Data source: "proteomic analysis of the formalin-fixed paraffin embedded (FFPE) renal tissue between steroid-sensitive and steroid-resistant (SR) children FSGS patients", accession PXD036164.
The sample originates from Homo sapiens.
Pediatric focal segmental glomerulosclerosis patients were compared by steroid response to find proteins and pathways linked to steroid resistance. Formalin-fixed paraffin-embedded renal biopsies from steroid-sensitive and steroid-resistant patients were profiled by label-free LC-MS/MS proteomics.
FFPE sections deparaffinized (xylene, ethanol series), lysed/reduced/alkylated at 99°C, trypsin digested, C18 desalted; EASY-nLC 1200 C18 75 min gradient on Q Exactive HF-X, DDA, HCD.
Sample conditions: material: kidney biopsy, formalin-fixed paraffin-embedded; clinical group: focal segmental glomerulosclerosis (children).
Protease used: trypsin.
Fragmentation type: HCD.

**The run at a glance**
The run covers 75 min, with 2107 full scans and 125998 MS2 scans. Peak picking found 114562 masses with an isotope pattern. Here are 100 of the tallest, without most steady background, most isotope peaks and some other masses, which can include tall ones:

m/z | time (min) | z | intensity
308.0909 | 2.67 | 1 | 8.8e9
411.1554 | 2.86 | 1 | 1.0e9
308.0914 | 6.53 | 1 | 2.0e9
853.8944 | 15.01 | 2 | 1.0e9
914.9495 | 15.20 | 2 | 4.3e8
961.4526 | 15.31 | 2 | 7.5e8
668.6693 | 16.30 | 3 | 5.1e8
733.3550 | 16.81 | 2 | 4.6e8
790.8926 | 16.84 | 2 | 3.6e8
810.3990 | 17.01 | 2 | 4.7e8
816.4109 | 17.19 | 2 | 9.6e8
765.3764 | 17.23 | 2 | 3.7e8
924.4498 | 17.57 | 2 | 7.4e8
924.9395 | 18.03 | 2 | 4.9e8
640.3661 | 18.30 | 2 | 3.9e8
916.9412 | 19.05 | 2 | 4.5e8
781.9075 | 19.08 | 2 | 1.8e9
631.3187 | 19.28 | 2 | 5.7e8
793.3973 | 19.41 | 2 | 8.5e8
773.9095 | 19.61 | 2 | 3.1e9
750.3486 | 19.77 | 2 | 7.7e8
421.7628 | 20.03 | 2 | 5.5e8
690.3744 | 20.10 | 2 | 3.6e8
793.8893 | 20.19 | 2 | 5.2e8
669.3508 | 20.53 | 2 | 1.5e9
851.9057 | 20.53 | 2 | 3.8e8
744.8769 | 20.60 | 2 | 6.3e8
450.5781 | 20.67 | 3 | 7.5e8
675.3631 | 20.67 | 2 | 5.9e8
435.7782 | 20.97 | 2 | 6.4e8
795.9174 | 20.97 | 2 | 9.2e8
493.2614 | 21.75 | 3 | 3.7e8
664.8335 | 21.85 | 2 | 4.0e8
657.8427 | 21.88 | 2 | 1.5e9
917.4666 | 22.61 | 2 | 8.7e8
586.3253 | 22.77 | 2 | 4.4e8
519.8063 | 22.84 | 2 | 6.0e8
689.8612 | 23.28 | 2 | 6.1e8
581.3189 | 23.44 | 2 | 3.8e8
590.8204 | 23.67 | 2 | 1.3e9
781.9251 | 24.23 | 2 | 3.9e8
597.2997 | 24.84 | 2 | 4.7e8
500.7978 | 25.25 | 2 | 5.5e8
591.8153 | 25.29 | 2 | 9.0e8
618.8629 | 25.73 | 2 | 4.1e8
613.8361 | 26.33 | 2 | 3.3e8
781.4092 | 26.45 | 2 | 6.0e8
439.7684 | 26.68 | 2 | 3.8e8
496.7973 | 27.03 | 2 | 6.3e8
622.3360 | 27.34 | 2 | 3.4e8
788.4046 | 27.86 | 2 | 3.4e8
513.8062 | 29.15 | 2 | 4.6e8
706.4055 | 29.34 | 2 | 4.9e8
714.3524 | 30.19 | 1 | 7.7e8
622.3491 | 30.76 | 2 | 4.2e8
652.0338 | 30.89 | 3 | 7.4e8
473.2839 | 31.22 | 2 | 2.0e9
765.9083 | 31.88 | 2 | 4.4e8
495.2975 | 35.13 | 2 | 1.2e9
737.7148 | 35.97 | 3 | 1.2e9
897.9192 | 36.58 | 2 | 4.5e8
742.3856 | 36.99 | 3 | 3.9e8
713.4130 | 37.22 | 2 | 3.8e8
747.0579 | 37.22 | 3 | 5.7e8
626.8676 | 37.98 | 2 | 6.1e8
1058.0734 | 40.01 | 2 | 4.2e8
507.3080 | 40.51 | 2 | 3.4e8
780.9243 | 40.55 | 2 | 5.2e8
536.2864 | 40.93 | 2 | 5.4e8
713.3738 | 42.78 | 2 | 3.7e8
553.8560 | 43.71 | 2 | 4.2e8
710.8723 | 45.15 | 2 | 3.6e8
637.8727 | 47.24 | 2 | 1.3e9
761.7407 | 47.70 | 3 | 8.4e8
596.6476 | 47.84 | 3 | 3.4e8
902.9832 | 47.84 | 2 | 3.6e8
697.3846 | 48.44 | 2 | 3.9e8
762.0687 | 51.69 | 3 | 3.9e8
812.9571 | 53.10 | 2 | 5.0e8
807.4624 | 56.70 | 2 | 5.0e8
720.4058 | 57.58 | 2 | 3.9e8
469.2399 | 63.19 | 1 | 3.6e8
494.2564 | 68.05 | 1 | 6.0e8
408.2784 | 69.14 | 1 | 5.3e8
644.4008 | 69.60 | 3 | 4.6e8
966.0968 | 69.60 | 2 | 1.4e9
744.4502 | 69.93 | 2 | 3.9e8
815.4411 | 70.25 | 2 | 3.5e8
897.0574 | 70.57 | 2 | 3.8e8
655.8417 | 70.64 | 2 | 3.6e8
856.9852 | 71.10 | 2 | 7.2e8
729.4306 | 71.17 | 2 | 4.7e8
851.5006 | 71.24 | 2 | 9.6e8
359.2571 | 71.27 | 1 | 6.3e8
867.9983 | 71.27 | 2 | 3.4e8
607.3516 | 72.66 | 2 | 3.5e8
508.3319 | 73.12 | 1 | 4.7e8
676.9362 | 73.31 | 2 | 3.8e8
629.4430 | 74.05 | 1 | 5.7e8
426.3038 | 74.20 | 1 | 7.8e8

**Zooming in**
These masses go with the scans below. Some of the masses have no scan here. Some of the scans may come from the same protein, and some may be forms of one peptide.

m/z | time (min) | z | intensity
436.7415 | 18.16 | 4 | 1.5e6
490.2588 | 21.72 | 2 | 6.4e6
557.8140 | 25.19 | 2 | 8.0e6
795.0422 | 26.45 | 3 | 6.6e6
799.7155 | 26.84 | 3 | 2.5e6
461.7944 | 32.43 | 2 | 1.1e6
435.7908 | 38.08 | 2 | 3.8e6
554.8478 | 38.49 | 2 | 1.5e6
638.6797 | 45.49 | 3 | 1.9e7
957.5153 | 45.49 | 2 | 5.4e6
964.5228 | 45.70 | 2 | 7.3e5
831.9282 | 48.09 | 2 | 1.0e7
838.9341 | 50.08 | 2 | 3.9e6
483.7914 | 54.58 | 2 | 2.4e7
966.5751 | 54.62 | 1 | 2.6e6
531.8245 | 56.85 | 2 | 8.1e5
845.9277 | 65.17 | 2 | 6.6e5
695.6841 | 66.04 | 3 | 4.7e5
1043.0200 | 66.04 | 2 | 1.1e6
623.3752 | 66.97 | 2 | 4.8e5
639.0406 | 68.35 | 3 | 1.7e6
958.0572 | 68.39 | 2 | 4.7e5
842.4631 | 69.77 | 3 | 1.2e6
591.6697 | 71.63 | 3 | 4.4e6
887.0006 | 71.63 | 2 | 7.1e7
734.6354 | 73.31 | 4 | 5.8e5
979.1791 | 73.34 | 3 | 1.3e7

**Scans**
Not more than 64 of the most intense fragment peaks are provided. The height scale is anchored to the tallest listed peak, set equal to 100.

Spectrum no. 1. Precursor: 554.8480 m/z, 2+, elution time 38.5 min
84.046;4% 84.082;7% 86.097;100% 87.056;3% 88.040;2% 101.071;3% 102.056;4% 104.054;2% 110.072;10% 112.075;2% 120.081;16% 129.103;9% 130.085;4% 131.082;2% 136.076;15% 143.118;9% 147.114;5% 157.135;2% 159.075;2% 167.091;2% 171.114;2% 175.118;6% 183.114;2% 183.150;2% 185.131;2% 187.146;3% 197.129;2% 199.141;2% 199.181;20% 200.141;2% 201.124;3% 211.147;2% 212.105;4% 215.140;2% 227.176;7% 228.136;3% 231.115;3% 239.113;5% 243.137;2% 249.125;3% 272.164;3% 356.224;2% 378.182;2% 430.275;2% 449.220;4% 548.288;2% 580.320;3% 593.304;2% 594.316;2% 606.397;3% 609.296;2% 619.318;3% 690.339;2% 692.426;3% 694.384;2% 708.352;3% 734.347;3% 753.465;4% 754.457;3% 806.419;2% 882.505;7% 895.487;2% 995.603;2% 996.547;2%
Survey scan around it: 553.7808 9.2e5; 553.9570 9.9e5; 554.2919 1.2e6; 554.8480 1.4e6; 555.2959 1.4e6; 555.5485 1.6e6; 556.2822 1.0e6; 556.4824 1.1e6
Sequences that fit:
* ILEFFGLK[+14.0157]K [tentative]
Protein: Protein disulfide-isomerase (P4HB, P07237), if the peptide is right
Explained peaks:
147.114 y1
606.397 y5
753.465 y6
882.505 y7
995.603 y8
227.176 b2
356.224 b3
129.103 y1-H2O
130.085 y1-NH3
199.181 a2
143.118 internal GL-CO
171.114 internal GL
215.140 internal LE-CO
243.137 internal LE
84.046 immonium E-H2O
84.082 immonium K-NH3
86.097 immonium L/I
102.056 immonium E
120.081 immonium F

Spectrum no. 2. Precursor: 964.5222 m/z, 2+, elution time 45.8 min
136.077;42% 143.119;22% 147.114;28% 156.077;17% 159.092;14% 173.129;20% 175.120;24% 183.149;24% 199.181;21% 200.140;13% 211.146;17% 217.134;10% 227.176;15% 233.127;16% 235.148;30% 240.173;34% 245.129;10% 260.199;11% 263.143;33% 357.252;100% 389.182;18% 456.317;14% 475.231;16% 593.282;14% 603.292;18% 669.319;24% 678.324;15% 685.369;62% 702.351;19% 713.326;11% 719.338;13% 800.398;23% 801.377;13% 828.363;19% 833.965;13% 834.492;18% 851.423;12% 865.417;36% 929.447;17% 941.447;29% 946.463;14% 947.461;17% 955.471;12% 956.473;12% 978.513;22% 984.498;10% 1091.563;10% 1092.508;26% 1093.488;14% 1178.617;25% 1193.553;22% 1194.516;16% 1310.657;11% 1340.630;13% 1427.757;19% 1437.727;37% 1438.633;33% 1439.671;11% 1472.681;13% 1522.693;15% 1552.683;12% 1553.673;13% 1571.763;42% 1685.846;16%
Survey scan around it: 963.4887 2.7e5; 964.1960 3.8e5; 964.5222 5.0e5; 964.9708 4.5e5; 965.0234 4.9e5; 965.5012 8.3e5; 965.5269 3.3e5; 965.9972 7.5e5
Sequences that fit:
* TC[+57.0215]PK[+14.0157]PDDLPFSTVVPLK [good]
Protein: Beta-2-glycoprotein 1 (APOH, P02749)
Explained peaks:
147.114 y1
260.199 y2
357.252 y3
456.317 y4
1427.757 y13
833.965 y15++
713.326 b6
828.363 b7
941.447 b8
593.282 b10++
1472.681 b13
1571.763 b14
678.324 b12-H2O++

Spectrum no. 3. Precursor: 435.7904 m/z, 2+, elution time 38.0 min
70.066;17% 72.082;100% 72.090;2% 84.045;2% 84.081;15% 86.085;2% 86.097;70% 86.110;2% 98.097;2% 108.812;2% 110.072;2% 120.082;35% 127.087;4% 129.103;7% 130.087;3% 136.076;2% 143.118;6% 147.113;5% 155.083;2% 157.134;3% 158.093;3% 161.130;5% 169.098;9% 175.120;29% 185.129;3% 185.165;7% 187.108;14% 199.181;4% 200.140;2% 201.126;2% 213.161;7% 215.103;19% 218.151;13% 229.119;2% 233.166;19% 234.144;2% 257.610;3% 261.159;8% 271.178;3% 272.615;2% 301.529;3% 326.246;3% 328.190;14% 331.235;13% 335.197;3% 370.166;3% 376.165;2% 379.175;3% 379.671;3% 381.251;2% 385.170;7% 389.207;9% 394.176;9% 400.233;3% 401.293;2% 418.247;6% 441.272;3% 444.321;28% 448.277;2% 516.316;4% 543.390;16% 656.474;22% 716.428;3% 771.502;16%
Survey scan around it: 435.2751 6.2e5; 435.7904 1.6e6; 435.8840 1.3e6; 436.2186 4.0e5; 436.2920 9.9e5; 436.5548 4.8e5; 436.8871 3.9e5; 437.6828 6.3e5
Sequences that fit:
* [+27.9949]-LSVLLGLK [speculative]
Protein: ADP-ribosylation factor-like protein 6 (ARL6, Q9H0F7), if the peptide is right
Explained peaks:
147.113 y1
543.390 y5
229.119 b2
328.190 b3
441.272 b4
129.103 y1-H2O
130.087 y1-NH3
201.126 a2
326.246 internal VLL
72.082 immonium V
84.081 immonium K-NH3
86.097 immonium L/I

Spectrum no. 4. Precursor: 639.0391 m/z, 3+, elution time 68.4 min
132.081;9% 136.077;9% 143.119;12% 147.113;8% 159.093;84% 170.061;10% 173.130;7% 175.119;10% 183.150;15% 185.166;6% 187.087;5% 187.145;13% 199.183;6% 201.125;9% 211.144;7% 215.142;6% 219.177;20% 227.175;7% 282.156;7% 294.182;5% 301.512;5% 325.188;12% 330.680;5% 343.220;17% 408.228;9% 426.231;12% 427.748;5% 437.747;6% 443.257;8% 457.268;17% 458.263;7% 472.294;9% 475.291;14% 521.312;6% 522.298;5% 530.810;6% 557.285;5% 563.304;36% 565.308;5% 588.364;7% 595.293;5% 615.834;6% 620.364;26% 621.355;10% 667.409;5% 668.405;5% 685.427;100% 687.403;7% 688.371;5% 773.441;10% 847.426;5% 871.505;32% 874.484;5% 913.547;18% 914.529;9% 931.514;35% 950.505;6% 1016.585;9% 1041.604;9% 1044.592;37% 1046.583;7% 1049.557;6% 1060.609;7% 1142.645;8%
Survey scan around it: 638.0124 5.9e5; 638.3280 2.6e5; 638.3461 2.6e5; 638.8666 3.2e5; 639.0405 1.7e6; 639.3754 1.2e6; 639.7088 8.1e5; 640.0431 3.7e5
Sequences that fit:
* K[+14.0157]FIC[+57.0215]PLTGLWPINTLK [good]
Protein: Beta-2-glycoprotein 1 (APOH, P02749)
Explained peaks:
147.113 y1
475.291 y4
588.364 y5
685.427 y6
343.220 y6++
871.505 y7
1041.604 y9
521.312 y9++
1142.645 y10
563.304 b4
282.156 b4++
330.680 b5++
773.441 b6
874.484 b7
437.747 b7++
931.514 b8
1044.592 b9
615.834 b10++
457.268 y4-H2O
458.263 y4-NH3
667.409 y6-H2O
668.405 y6-NH3
427.748 y7-NH3++
183.150 internal PL-CO
187.145 internal LT-CO
211.144 internal PL
215.142 internal LT
325.188 internal PIN
159.093 immonium W

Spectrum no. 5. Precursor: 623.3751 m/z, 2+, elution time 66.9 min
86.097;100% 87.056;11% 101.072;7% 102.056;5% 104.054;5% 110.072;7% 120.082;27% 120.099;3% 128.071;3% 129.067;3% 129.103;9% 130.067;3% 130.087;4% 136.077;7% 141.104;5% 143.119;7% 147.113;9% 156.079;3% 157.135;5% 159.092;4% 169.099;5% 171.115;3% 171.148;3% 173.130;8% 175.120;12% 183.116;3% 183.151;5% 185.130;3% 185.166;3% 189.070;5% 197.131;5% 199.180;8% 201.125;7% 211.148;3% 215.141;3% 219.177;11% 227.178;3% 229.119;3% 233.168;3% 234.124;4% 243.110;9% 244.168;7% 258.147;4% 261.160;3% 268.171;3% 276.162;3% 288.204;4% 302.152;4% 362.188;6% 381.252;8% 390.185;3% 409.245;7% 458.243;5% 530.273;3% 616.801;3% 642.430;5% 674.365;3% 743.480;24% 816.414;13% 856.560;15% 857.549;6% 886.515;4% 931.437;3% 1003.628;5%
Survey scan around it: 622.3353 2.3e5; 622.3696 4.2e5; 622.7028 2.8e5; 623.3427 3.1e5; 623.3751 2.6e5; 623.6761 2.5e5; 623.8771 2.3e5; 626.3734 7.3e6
Sequences that fit:
* GANFLTQILLR [firm]
Protein: Dolichol-phosphate mannosyltransferase subunit 1 (DPM1, O60762)
Explained peaks:
175.120 y1
288.204 y2
642.430 y5
743.480 y6
856.560 y7
1003.628 y8
129.067 b2
243.110 b3
390.185 b4
101.072 a2
197.131 internal LT-H2O
199.180 internal IL-CO
215.141 internal LT
227.178 internal IL
261.160 internal FL
86.097 immonium L/I
87.056 immonium N
120.082 immonium F

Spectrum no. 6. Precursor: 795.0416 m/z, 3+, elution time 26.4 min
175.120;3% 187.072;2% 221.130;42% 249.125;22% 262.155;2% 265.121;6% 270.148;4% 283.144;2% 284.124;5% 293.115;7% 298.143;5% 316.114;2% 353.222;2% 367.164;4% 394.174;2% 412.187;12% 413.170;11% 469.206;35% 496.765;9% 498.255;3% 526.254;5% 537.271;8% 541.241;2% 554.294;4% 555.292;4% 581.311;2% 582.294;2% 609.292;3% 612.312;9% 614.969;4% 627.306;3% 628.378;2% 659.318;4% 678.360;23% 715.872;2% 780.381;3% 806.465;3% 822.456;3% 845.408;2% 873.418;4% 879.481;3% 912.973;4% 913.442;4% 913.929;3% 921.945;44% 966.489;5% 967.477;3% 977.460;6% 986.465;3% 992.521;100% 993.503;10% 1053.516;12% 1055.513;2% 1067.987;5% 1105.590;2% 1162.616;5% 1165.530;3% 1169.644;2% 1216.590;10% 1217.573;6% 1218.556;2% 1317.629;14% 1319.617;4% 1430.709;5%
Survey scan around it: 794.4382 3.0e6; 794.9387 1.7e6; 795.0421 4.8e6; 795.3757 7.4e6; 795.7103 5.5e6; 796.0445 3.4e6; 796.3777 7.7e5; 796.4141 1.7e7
Sequences that fit:
* TFYEPGEEITYSC[+57.0215]KPGYVSR [firm]
Protein: Beta-2-glycoprotein 1 (APOH, P02749)
Explained peaks:
175.120 y1
262.155 y2
581.311 y5
678.360 y6
806.465 y7
966.489 y8
1053.516 y9
1216.590 y10
1317.629 y11
659.318 y11++
1430.709 y12
715.872 y12++
780.381 y13++
873.418 y15++
921.945 y16++
986.465 y17++
1067.987 y18++
249.125 b2
412.187 b3
541.241 b4
913.442 y16-NH3++
977.460 y17-H2O++
394.174 b3-H2O
221.130 a2
187.072 internal GE
265.121 internal TY
284.124 internal EPG
293.115 internal YE
316.114 internal GEE
413.170 internal EPGE
526.254 internal PGEEI
627.306 internal PGEEIT

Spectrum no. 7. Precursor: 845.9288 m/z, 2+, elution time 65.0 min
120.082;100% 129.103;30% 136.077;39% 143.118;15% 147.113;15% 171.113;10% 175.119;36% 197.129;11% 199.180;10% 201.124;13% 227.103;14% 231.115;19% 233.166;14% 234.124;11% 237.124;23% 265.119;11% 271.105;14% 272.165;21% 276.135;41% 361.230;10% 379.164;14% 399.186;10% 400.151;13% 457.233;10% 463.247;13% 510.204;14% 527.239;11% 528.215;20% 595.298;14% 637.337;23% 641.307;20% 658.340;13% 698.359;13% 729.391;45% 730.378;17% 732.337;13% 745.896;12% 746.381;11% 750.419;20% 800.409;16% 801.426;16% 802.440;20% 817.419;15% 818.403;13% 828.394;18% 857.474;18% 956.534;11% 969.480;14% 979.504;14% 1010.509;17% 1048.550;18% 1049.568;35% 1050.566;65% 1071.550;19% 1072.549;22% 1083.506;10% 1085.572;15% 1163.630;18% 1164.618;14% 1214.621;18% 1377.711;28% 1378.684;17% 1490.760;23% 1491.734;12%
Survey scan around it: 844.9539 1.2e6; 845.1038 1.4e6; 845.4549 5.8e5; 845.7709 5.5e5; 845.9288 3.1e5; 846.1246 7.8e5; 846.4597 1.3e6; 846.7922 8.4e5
Sequences that fit:
* [+27.9949]-NQEQLAAELAEFTAK [good]
Protein: Radixin (RDX, P35241)
Explained peaks:
147.113 y1
595.298 y5
979.504 y9
1050.566 y10
1163.630 y11
271.105 b2
400.151 b3
528.215 b4
129.103 y1-H2O
201.124 y2-NH3
637.337 y12-H2O++
510.204 b4-H2O
120.082 immonium F

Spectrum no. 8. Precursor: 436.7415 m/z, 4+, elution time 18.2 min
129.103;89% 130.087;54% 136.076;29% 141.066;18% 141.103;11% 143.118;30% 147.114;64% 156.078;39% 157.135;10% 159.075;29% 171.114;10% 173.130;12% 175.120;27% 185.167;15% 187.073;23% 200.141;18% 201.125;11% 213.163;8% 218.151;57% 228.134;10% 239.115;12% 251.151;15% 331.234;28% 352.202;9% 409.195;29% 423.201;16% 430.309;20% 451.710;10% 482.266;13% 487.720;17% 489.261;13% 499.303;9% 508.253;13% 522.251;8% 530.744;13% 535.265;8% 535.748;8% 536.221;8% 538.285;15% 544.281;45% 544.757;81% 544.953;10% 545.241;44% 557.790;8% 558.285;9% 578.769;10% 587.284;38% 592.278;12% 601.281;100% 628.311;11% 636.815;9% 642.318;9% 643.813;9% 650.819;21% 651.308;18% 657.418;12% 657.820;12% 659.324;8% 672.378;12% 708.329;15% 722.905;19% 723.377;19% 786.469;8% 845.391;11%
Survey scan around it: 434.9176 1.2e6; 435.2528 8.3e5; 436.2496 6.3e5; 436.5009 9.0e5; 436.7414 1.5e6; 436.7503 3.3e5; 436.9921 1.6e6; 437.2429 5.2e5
Sequences that fit:
* LGETYK[+14.0157]DHENIVIAK [tentative]
* LGETYKD[+14.0157]HENIVIAK [speculative]
* LGETYKDHE[+14.0157]NIVIAK [speculative]
The peaks do not settle the modification site.
Protein: Protein disulfide-isomerase (P4HB, P07237), if the peptide is right
Explained peaks, taking the likeliest candidate:
147.114 y1
218.151 y2
331.234 y3
430.309 y4
657.418 y6
786.469 y7
672.378 y11++
722.905 y12++
482.266 y12+++
544.281 y14+++
171.114 b2
601.281 b10++
657.820 b11++
129.103 y1-H2O
130.087 y1-NH3
200.141 y2-H2O
201.125 y2-NH3
535.748 b9-NH3++
592.278 b10-H2O++
143.118 a2
136.076 immonium Y

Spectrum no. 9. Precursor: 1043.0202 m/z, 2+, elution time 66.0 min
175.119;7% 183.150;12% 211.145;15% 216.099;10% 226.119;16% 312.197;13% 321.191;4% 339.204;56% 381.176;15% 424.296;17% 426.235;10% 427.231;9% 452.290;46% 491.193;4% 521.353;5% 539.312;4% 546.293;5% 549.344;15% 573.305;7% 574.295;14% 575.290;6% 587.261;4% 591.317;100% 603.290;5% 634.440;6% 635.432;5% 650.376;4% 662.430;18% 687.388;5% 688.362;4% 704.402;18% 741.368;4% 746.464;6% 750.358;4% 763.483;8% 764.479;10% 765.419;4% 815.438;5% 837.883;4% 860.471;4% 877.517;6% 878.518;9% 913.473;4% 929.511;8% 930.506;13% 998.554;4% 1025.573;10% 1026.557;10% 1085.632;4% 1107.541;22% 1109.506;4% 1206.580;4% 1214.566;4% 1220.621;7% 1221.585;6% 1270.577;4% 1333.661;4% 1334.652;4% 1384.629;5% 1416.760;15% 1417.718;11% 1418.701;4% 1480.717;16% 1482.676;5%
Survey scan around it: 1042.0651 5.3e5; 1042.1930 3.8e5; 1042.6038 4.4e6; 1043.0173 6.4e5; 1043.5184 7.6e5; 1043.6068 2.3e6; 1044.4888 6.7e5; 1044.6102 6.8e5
Sequences that fit:
* GLGEFTPLYPM[+15.9949]LFGGGQER [good]
Protein: Selenocysteine lyase (SCLY, Q96I15)
Explained peaks:
175.119 y1
603.290 y6
750.358 y7
1107.541 y10
1270.577 y11
1480.717 y13
815.438 b8

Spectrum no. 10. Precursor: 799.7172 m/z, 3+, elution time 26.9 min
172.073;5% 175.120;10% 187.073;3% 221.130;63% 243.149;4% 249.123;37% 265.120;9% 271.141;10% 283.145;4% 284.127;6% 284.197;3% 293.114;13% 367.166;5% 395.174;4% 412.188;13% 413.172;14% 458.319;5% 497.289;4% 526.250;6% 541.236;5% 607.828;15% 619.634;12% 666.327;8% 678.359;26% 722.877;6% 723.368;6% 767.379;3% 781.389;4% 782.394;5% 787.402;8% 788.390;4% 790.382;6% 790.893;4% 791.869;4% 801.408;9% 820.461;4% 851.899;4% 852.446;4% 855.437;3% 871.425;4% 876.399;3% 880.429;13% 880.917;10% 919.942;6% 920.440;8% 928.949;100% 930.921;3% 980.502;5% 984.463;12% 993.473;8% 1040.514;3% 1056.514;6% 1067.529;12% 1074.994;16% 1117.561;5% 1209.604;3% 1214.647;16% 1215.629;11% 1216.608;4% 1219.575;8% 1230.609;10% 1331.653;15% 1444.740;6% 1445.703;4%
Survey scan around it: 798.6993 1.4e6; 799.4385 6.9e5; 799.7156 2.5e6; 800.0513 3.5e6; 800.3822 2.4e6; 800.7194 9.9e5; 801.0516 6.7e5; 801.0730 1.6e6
Against scan 6, the neutral mass is about 14.03 Da heavier. Recurring here: scan 6's b2, b3, b4, y1 and y6. Moved by the same mass, divided by the ion's charge: that scan's y8 to 980.502, y9 to 1067.529, y10 to 1230.609, y11 to 1331.653, y11++ to 666.327.
Sequences that fit:
* TFYEPGEEITYSC[+57.0215]K[+14.0157]PGYVSR [good]
Protein: Beta-2-glycoprotein 1 (APOH, P02749)
Explained peaks:
175.120 y1
678.359 y6
820.461 y7
980.502 y8
1067.529 y9
1230.609 y10
1331.653 y11
666.327 y11++
1444.740 y12
722.877 y12++
787.402 y13++
851.899 y14++
880.429 y15++
928.949 y16++
993.473 y17++
1074.994 y18++
249.123 b2
412.188 b3
541.236 b4
871.425 y15-H2O++
919.942 y16-H2O++
920.440 y16-NH3++
984.463 y17-H2O++
221.130 a2
187.073 internal GE
265.120 internal TY
284.127 internal EPG
293.114 internal YE
526.250 internal PGEEI

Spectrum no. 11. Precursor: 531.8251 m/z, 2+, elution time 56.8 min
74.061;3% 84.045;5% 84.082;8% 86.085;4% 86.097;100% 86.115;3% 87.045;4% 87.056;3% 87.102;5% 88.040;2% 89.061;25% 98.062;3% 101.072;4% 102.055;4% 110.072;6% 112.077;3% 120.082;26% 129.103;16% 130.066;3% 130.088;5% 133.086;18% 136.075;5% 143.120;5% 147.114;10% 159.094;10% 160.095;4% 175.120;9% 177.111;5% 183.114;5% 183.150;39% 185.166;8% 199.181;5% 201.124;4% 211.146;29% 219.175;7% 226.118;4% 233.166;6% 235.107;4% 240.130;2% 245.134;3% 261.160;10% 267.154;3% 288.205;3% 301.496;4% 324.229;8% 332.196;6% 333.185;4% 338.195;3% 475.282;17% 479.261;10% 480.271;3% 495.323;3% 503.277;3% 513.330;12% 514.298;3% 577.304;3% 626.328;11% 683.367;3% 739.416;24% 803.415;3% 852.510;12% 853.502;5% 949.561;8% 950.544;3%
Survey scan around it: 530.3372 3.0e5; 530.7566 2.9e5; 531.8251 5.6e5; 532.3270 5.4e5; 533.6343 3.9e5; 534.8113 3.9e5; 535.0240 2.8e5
Sequences that fit:
* IPILFFANK [firm]
Protein: ADP-ribosylation factor-like protein 6 (ARL6, Q9H0F7)
Explained peaks:
147.114 y1
261.160 y2
332.196 y3
479.261 y4
240.130 y4++
626.328 y5
739.416 y6
852.510 y7
949.561 y8
475.282 y8++
211.146 b2
324.229 b3
129.103 y1-H2O
130.088 y1-NH3
183.150 a2
84.082 immonium K-NH3
86.097 immonium L/I
87.056 immonium N
120.082 immonium F

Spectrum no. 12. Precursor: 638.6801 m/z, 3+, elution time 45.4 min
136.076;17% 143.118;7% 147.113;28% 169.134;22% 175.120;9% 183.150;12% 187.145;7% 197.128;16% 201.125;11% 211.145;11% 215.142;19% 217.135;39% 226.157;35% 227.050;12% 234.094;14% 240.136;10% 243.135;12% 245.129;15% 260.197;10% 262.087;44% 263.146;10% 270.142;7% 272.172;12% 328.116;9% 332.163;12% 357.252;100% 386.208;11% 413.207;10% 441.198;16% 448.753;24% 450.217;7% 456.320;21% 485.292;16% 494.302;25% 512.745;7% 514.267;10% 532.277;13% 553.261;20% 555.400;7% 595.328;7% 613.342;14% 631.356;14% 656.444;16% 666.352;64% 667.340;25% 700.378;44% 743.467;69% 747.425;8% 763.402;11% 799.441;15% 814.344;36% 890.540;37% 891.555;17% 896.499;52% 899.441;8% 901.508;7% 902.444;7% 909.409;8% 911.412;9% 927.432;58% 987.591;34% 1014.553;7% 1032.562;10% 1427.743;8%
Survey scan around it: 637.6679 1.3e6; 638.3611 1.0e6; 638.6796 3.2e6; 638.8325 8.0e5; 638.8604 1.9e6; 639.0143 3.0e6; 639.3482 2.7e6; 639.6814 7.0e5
Against scan 2, this peptide measures about 14.01 Da lighter. Recurring here: scan 2's y1, y2, y3 and y4. Shifted by that mass: scan 2's b7 to 814.344, b8 to 927.432.
Sequences that fit:
* TC[+57.0215]PKPDDLPFSTVVPLK [firm]
Protein: Beta-2-glycoprotein 1 (APOH, P02749)
Explained peaks:
147.113 y1
260.197 y2
357.252 y3
456.320 y4
656.444 y6
743.467 y7
890.540 y8
987.591 y9
494.302 y9++
262.087 b2
814.344 b7
927.432 b8
512.745 b9++
485.292 y9-H2O++
909.409 b8-H2O
234.094 a2
169.134 internal VP-CO
183.150 internal LP-CO
197.128 internal VP
201.125 internal TV
211.145 internal LP
217.135 internal PF-CO
226.157 internal PK
245.129 internal PF
328.116 internal PDD
332.163 internal PFS
441.198 internal PDDL
532.277 internal PFSTV
553.261 internal PKPDD
666.352 internal PKPDDL

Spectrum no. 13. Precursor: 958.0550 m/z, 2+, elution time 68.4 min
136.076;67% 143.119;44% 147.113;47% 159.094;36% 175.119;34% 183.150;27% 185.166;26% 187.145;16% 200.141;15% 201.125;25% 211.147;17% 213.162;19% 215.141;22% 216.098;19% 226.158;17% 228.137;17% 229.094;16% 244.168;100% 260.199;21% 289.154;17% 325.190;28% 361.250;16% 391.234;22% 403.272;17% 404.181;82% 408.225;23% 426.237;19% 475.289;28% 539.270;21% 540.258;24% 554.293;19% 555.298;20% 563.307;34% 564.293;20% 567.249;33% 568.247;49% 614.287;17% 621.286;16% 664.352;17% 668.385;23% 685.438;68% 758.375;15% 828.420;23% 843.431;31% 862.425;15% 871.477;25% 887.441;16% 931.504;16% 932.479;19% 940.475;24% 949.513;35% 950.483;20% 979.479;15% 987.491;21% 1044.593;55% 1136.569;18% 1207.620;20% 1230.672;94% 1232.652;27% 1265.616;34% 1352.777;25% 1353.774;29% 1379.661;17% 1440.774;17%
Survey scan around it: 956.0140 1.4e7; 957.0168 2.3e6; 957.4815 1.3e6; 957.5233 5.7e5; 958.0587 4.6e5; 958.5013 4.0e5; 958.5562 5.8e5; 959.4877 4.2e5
The same neutral mass as scan 4, in a different charge state and at about the same time. Shared peaks include that scan's b4, b8, b9, y1 and y4.
Sequences that fit:
* K[+14.0157]FIC[+57.0215]PLTGLWPINTLK [good]
Protein: Beta-2-glycoprotein 1 (APOH, P02749)
Explained peaks:
147.113 y1
260.199 y2
361.250 y3
475.289 y4
1352.777 y12
403.272 b3
563.307 b4
931.504 b8
1044.593 b9
1230.672 b10
325.190 internal PIN
426.237 internal PINT
159.094 immonium W
1353.774 y12 M+1

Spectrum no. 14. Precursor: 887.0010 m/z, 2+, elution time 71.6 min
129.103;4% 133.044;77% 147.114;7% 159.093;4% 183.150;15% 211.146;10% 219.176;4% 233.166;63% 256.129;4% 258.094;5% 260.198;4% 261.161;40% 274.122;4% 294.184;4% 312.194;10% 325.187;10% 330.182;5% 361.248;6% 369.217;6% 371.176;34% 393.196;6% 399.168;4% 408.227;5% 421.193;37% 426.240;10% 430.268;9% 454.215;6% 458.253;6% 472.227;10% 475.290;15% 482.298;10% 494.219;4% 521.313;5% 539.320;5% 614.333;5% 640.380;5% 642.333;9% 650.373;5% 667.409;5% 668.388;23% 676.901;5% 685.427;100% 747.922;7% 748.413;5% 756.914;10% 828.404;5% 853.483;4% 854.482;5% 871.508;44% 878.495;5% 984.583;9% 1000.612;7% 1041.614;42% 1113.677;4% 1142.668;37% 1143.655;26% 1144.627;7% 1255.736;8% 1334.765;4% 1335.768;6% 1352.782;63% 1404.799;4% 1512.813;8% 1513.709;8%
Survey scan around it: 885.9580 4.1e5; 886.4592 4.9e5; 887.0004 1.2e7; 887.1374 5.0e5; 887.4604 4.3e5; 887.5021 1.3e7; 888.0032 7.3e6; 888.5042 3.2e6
Relative to scan 13, this peptide measures about 142.11 Da lighter. The peaks in common include scan 13's y1, y2, y3, y4 and y12. Moved by the same mass: that scan's b3 to 261.161 (b2 here), b4 to 421.193 (b3 here).
Sequences that fit:
* FIC[+57.0215]PLTGLWPINTLK [firm]
Protein: Beta-2-glycoprotein 1 (APOH, P02749)
Explained peaks:
147.114 y1
260.198 y2
361.248 y3
475.290 y4
685.427 y6
871.508 y7
984.583 y8
1041.614 y9
521.313 y9++
1142.668 y10
1255.736 y11
1352.782 y12
676.901 y12++
1512.813 y13
756.914 y13++
261.161 b2
421.193 b3
129.103 y1-H2O
667.409 y6-H2O
668.388 y6-NH3
853.483 y7-H2O
854.482 y7-NH3
1334.765 y12-H2O
1335.768 y12-NH3
747.922 y13-H2O++
748.413 y13-NH3++
233.166 a2
393.196 a3
878.495 p-NH3++
183.150 internal PL-CO
211.146 internal PL
258.094 internal C[+57.0215]P
274.122 internal IC[+57.0215]
294.184 internal PLT-H2O
312.194 internal PLT
325.187 internal PIN
369.217 internal PLTG
371.176 internal IC[+57.0215]P
472.227 internal C[+57.0215]PLT
482.298 internal PLTGL
539.320 internal PINTL
133.044 immonium C(cam)
159.093 immonium W

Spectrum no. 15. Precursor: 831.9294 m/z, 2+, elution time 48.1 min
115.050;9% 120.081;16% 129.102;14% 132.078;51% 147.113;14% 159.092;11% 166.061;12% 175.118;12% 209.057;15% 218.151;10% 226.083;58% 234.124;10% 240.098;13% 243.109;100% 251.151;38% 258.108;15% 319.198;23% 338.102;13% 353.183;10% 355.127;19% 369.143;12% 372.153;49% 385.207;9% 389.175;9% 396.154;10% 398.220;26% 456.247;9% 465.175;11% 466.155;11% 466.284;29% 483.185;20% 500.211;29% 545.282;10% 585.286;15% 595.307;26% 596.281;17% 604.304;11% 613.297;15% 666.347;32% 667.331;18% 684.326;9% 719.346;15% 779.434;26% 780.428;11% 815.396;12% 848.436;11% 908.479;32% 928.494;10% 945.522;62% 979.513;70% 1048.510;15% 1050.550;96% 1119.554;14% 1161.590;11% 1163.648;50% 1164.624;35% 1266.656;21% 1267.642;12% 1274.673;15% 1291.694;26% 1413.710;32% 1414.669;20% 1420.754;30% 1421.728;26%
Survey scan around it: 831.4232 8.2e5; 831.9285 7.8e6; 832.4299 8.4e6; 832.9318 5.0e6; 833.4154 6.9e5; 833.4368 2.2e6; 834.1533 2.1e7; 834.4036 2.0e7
Compared with scan 7, the neutral mass is about 28.00 Da lighter. Shared peaks include that scan's y1, y5, y9 and y10. Shifted by that mass: scan 7's b2 to 243.109, b3 to 372.153, b4 to 500.211.
Sequences that fit:
* NQEQLAAELAEFTAK [firm]
Protein: Radixin (RDX, P35241)
Explained peaks:
147.113 y1
218.151 y2
319.198 y3
595.307 y5
666.347 y6
779.434 y7
908.479 y8
979.513 y9
1050.550 y10
1291.694 y12
243.109 b2
372.153 b3
500.211 b4
613.297 b5
129.102 y1-H2O
1274.673 y12-NH3
226.083 b2-NH3
355.127 b3-NH3
483.185 b4-NH3
240.098 internal QE-H2O
258.108 internal QE
385.207 internal LAAE
120.081 immonium F

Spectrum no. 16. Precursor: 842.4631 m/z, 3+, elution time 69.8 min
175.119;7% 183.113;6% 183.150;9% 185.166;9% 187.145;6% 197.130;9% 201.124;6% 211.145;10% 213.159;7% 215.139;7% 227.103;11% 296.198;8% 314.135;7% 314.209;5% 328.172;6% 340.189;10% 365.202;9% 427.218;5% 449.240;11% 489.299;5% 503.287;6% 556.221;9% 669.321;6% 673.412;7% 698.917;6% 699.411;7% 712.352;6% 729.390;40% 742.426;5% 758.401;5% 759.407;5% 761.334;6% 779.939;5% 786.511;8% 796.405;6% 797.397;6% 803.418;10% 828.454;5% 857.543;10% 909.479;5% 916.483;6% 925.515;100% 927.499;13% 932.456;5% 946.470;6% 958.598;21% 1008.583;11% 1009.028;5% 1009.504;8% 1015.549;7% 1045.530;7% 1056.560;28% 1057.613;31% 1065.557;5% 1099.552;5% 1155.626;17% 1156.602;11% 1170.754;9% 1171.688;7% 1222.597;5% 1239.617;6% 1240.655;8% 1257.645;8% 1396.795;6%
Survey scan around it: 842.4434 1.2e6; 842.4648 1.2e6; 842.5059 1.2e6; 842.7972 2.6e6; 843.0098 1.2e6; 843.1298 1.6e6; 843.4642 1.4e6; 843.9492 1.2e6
Sequences that fit:
* LVTIMLANNETGIVMPVPEISQR [good]
Protein: Selenocysteine lyase (SCLY, Q96I15)
Explained peaks:
175.119 y1
503.287 y4
729.390 y6
365.202 y6++
828.454 y7
925.515 y8
1056.560 y9
1155.626 y10
213.159 b2
314.209 b3
1257.645 b12
712.352 y6-NH3
296.198 b3-H2O
1239.617 b12-H2O
185.166 a2
183.113 internal VT-H2O
187.145 internal TI-CO
197.130 internal PV
201.124 internal VT
215.139 internal TI
227.103 internal PE
328.172 internal VMP
340.189 internal PEI
427.218 internal PEIS

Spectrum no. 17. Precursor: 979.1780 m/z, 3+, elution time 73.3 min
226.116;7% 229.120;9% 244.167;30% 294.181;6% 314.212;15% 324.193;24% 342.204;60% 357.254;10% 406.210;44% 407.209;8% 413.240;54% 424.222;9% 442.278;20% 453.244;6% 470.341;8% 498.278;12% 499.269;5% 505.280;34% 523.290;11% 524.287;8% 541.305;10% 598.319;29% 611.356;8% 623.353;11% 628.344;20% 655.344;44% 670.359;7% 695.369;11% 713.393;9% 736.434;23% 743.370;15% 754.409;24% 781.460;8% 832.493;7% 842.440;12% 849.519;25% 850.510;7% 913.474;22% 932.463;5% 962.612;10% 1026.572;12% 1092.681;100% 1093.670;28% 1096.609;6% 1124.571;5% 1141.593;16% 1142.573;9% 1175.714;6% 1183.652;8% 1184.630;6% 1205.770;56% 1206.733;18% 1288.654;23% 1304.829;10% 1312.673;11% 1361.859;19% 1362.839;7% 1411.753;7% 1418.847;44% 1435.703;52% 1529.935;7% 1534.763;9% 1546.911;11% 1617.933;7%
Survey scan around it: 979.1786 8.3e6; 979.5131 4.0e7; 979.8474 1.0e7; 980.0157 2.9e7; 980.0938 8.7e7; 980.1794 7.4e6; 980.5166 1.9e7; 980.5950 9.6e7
Sequences that fit:
* TGPAATTLPDGAAAESLVESSEVAVIGFFK [good]
Protein: Protein disulfide-isomerase (P4HB, P07237)
Explained peaks:
294.181 y2
498.278 y4
611.356 y5
781.460 y7
505.280 y9++
1096.609 y10
1183.652 y11
1312.673 y12
1411.753 y13
713.393 b8
1124.571 b13
424.222 y3-NH3
754.409 y14-NH3++
695.369 b8-H2O

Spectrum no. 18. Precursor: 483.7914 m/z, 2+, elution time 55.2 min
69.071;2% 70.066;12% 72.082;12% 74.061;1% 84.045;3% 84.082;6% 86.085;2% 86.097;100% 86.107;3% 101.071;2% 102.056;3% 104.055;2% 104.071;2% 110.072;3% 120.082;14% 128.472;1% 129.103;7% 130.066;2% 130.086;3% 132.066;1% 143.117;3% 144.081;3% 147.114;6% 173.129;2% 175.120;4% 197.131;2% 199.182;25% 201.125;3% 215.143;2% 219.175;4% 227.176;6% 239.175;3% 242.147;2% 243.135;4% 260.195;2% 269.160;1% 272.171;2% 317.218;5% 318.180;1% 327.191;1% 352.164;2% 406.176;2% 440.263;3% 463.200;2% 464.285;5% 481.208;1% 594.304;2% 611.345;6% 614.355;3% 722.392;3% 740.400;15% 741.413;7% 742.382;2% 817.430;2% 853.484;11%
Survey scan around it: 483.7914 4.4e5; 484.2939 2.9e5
Sequences that fit:
* ILEFFGLK [firm]
Protein: Protein disulfide-isomerase (P4HB, P07237)
Explained peaks:
147.114 y1
260.195 y2
317.218 y3
464.285 y4
611.345 y5
740.400 y6
853.484 y7
227.176 b2
129.103 y1-H2O
130.086 y1-NH3
722.392 y6-H2O
199.182 a2
243.135 internal LE
318.180 internal FGL
352.164 internal FFG
481.208 internal EFFG
84.045 immonium E-H2O
84.082 immonium K-NH3
86.097 immonium L/I
102.056 immonium E
120.082 immonium F

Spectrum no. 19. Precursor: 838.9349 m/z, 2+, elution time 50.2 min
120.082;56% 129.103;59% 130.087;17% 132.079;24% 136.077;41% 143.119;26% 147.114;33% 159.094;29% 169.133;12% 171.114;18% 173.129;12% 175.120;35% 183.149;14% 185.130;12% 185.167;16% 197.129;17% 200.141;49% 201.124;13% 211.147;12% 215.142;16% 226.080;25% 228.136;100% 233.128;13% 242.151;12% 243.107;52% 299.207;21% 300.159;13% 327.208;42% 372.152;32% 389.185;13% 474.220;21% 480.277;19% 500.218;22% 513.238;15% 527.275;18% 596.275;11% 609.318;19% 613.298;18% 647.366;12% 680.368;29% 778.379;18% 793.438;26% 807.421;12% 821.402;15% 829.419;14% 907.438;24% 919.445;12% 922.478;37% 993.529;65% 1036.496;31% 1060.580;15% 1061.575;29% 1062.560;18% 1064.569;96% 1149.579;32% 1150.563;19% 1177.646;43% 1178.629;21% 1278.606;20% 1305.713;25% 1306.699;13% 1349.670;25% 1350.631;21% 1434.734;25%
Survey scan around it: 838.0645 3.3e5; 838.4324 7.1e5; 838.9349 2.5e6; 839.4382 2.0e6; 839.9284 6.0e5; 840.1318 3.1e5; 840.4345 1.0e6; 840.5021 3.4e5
Sequences that fit:
* NQEQLAAELAE[+14.0157]FTAK [tentative]
Protein: Radixin (RDX, P35241), if the peptide is right
Explained peaks:
147.114 y1
609.318 y5
680.368 y6
793.438 y7
922.478 y8
993.529 y9
1064.569 y10
1177.646 y11
1305.713 y12
1434.734 y13
243.107 b2
372.152 b3
500.218 b4
613.298 b5
129.103 y1-H2O
130.087 y1-NH3
200.141 y2-H2O
201.124 y2-NH3
226.080 b2-NH3
596.275 b5-NH3
120.082 immonium F

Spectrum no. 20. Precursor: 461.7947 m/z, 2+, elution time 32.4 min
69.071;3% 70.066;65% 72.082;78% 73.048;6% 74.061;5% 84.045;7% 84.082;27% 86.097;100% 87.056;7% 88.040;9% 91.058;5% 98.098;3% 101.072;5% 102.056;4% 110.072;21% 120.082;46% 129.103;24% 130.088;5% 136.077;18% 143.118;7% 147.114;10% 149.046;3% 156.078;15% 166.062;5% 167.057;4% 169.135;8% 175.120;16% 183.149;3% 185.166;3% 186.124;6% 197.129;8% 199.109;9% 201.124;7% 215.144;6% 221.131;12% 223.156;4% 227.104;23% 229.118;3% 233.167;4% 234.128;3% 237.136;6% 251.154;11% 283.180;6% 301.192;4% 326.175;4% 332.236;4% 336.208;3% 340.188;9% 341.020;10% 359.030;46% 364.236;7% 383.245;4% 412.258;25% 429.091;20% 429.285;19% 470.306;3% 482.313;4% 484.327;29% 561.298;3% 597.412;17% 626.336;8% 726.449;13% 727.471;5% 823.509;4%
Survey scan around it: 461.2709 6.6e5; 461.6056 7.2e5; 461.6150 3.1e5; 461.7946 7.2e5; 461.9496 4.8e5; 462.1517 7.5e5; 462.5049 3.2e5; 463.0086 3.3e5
Sequences that fit:
* VPELPVIR [firm]
Protein: Lipid droplet-associated hydrolase (LDAH, Q9H6V9)
Explained peaks:
175.120 y1
484.327 y4
597.412 y5
726.449 y6
823.509 y7
412.258 y7++
197.129 b2
326.175 b3
169.135 a2
199.109 internal PE-CO
227.104 internal PE
340.188 internal PEL
70.066 immonium P
72.082 immonium V
84.045 immonium E-H2O
86.097 immonium L/I
102.056 immonium E

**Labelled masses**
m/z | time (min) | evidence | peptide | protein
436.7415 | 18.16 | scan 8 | LGETYK[+14.0157]DHENIVIAK (uncertain) | P4HB, if the peptide is right
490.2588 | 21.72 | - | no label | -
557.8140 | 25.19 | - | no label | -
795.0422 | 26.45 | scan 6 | TFYEPGEEITYSC[+57.0215]KPGYVSR | APOH
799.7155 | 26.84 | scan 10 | TFYEPGEEITYSC[+57.0215]K[+14.0157]PGYVSR | APOH
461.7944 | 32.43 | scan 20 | VPELPVIR | LDAH
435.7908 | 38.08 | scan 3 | [+27.9949]-LSVLLGLK (only a guess) | ARL6, if the peptide is right
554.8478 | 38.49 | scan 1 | ILEFFGLK[+14.0157]K (uncertain) | P4HB, if the peptide is right
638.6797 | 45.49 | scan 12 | TC[+57.0215]PKPDDLPFSTVVPLK | APOH
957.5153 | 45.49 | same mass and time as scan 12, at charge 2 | TC[+57.0215]PKPDDLPFSTVVPLK | APOH
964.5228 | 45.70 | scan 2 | TC[+57.0215]PK[+14.0157]PDDLPFSTVVPLK | APOH
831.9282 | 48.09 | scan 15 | NQEQLAAELAEFTAK | RDX
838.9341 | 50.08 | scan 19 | NQEQLAAELAE[+14.0157]FTAK (only a guess) | RDX, if the peptide is right
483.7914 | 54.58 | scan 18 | ILEFFGLK | P4HB
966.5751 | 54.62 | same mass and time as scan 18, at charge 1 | ILEFFGLK | P4HB
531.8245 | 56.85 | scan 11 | IPILFFANK | ARL6
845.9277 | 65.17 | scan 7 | [+27.9949]-NQEQLAAELAEFTAK | RDX
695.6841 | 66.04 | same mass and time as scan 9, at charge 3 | GLGEFTPLYPM[+15.9949]LFGGGQER | SCLY
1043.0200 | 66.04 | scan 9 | GLGEFTPLYPM[+15.9949]LFGGGQER | SCLY
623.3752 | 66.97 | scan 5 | GANFLTQILLR | DPM1
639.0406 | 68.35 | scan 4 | K[+14.0157]FIC[+57.0215]PLTGLWPINTLK | APOH
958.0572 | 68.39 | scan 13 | K[+14.0157]FIC[+57.0215]PLTGLWPINTLK | APOH
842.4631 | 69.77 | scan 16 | LVTIMLANNETGIVMPVPEISQR | SCLY
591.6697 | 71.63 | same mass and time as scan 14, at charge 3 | FIC[+57.0215]PLTGLWPINTLK | APOH
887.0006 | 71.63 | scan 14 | FIC[+57.0215]PLTGLWPINTLK | APOH
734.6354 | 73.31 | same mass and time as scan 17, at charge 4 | TGPAATTLPDGAAAESLVESSEVAVIGFFK | P4HB
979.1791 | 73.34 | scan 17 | TGPAATTLPDGAAAESLVESSEVAVIGFFK | P4HB

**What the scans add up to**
- Scans 2, 4, 6, 10, 12, 13 and 14: 4 peptides of Beta-2-glycoprotein 1 (APOH, P02749). These scans cover residues 22-58 and 63-78 of its 345 residues.
- Scans 9 and 16: 2 peptides of Selenocysteine lyase (SCLY, Q96I15). These scans cover residues 190-212 and 272-290 of its 445 residues.
- Scans 17 and 18: 2 peptides of Protein disulfide-isomerase (P4HB, P07237). These scans cover residues 133-162 and 301-308 of its 508 residues. Scans 1 and 8 may belong here too.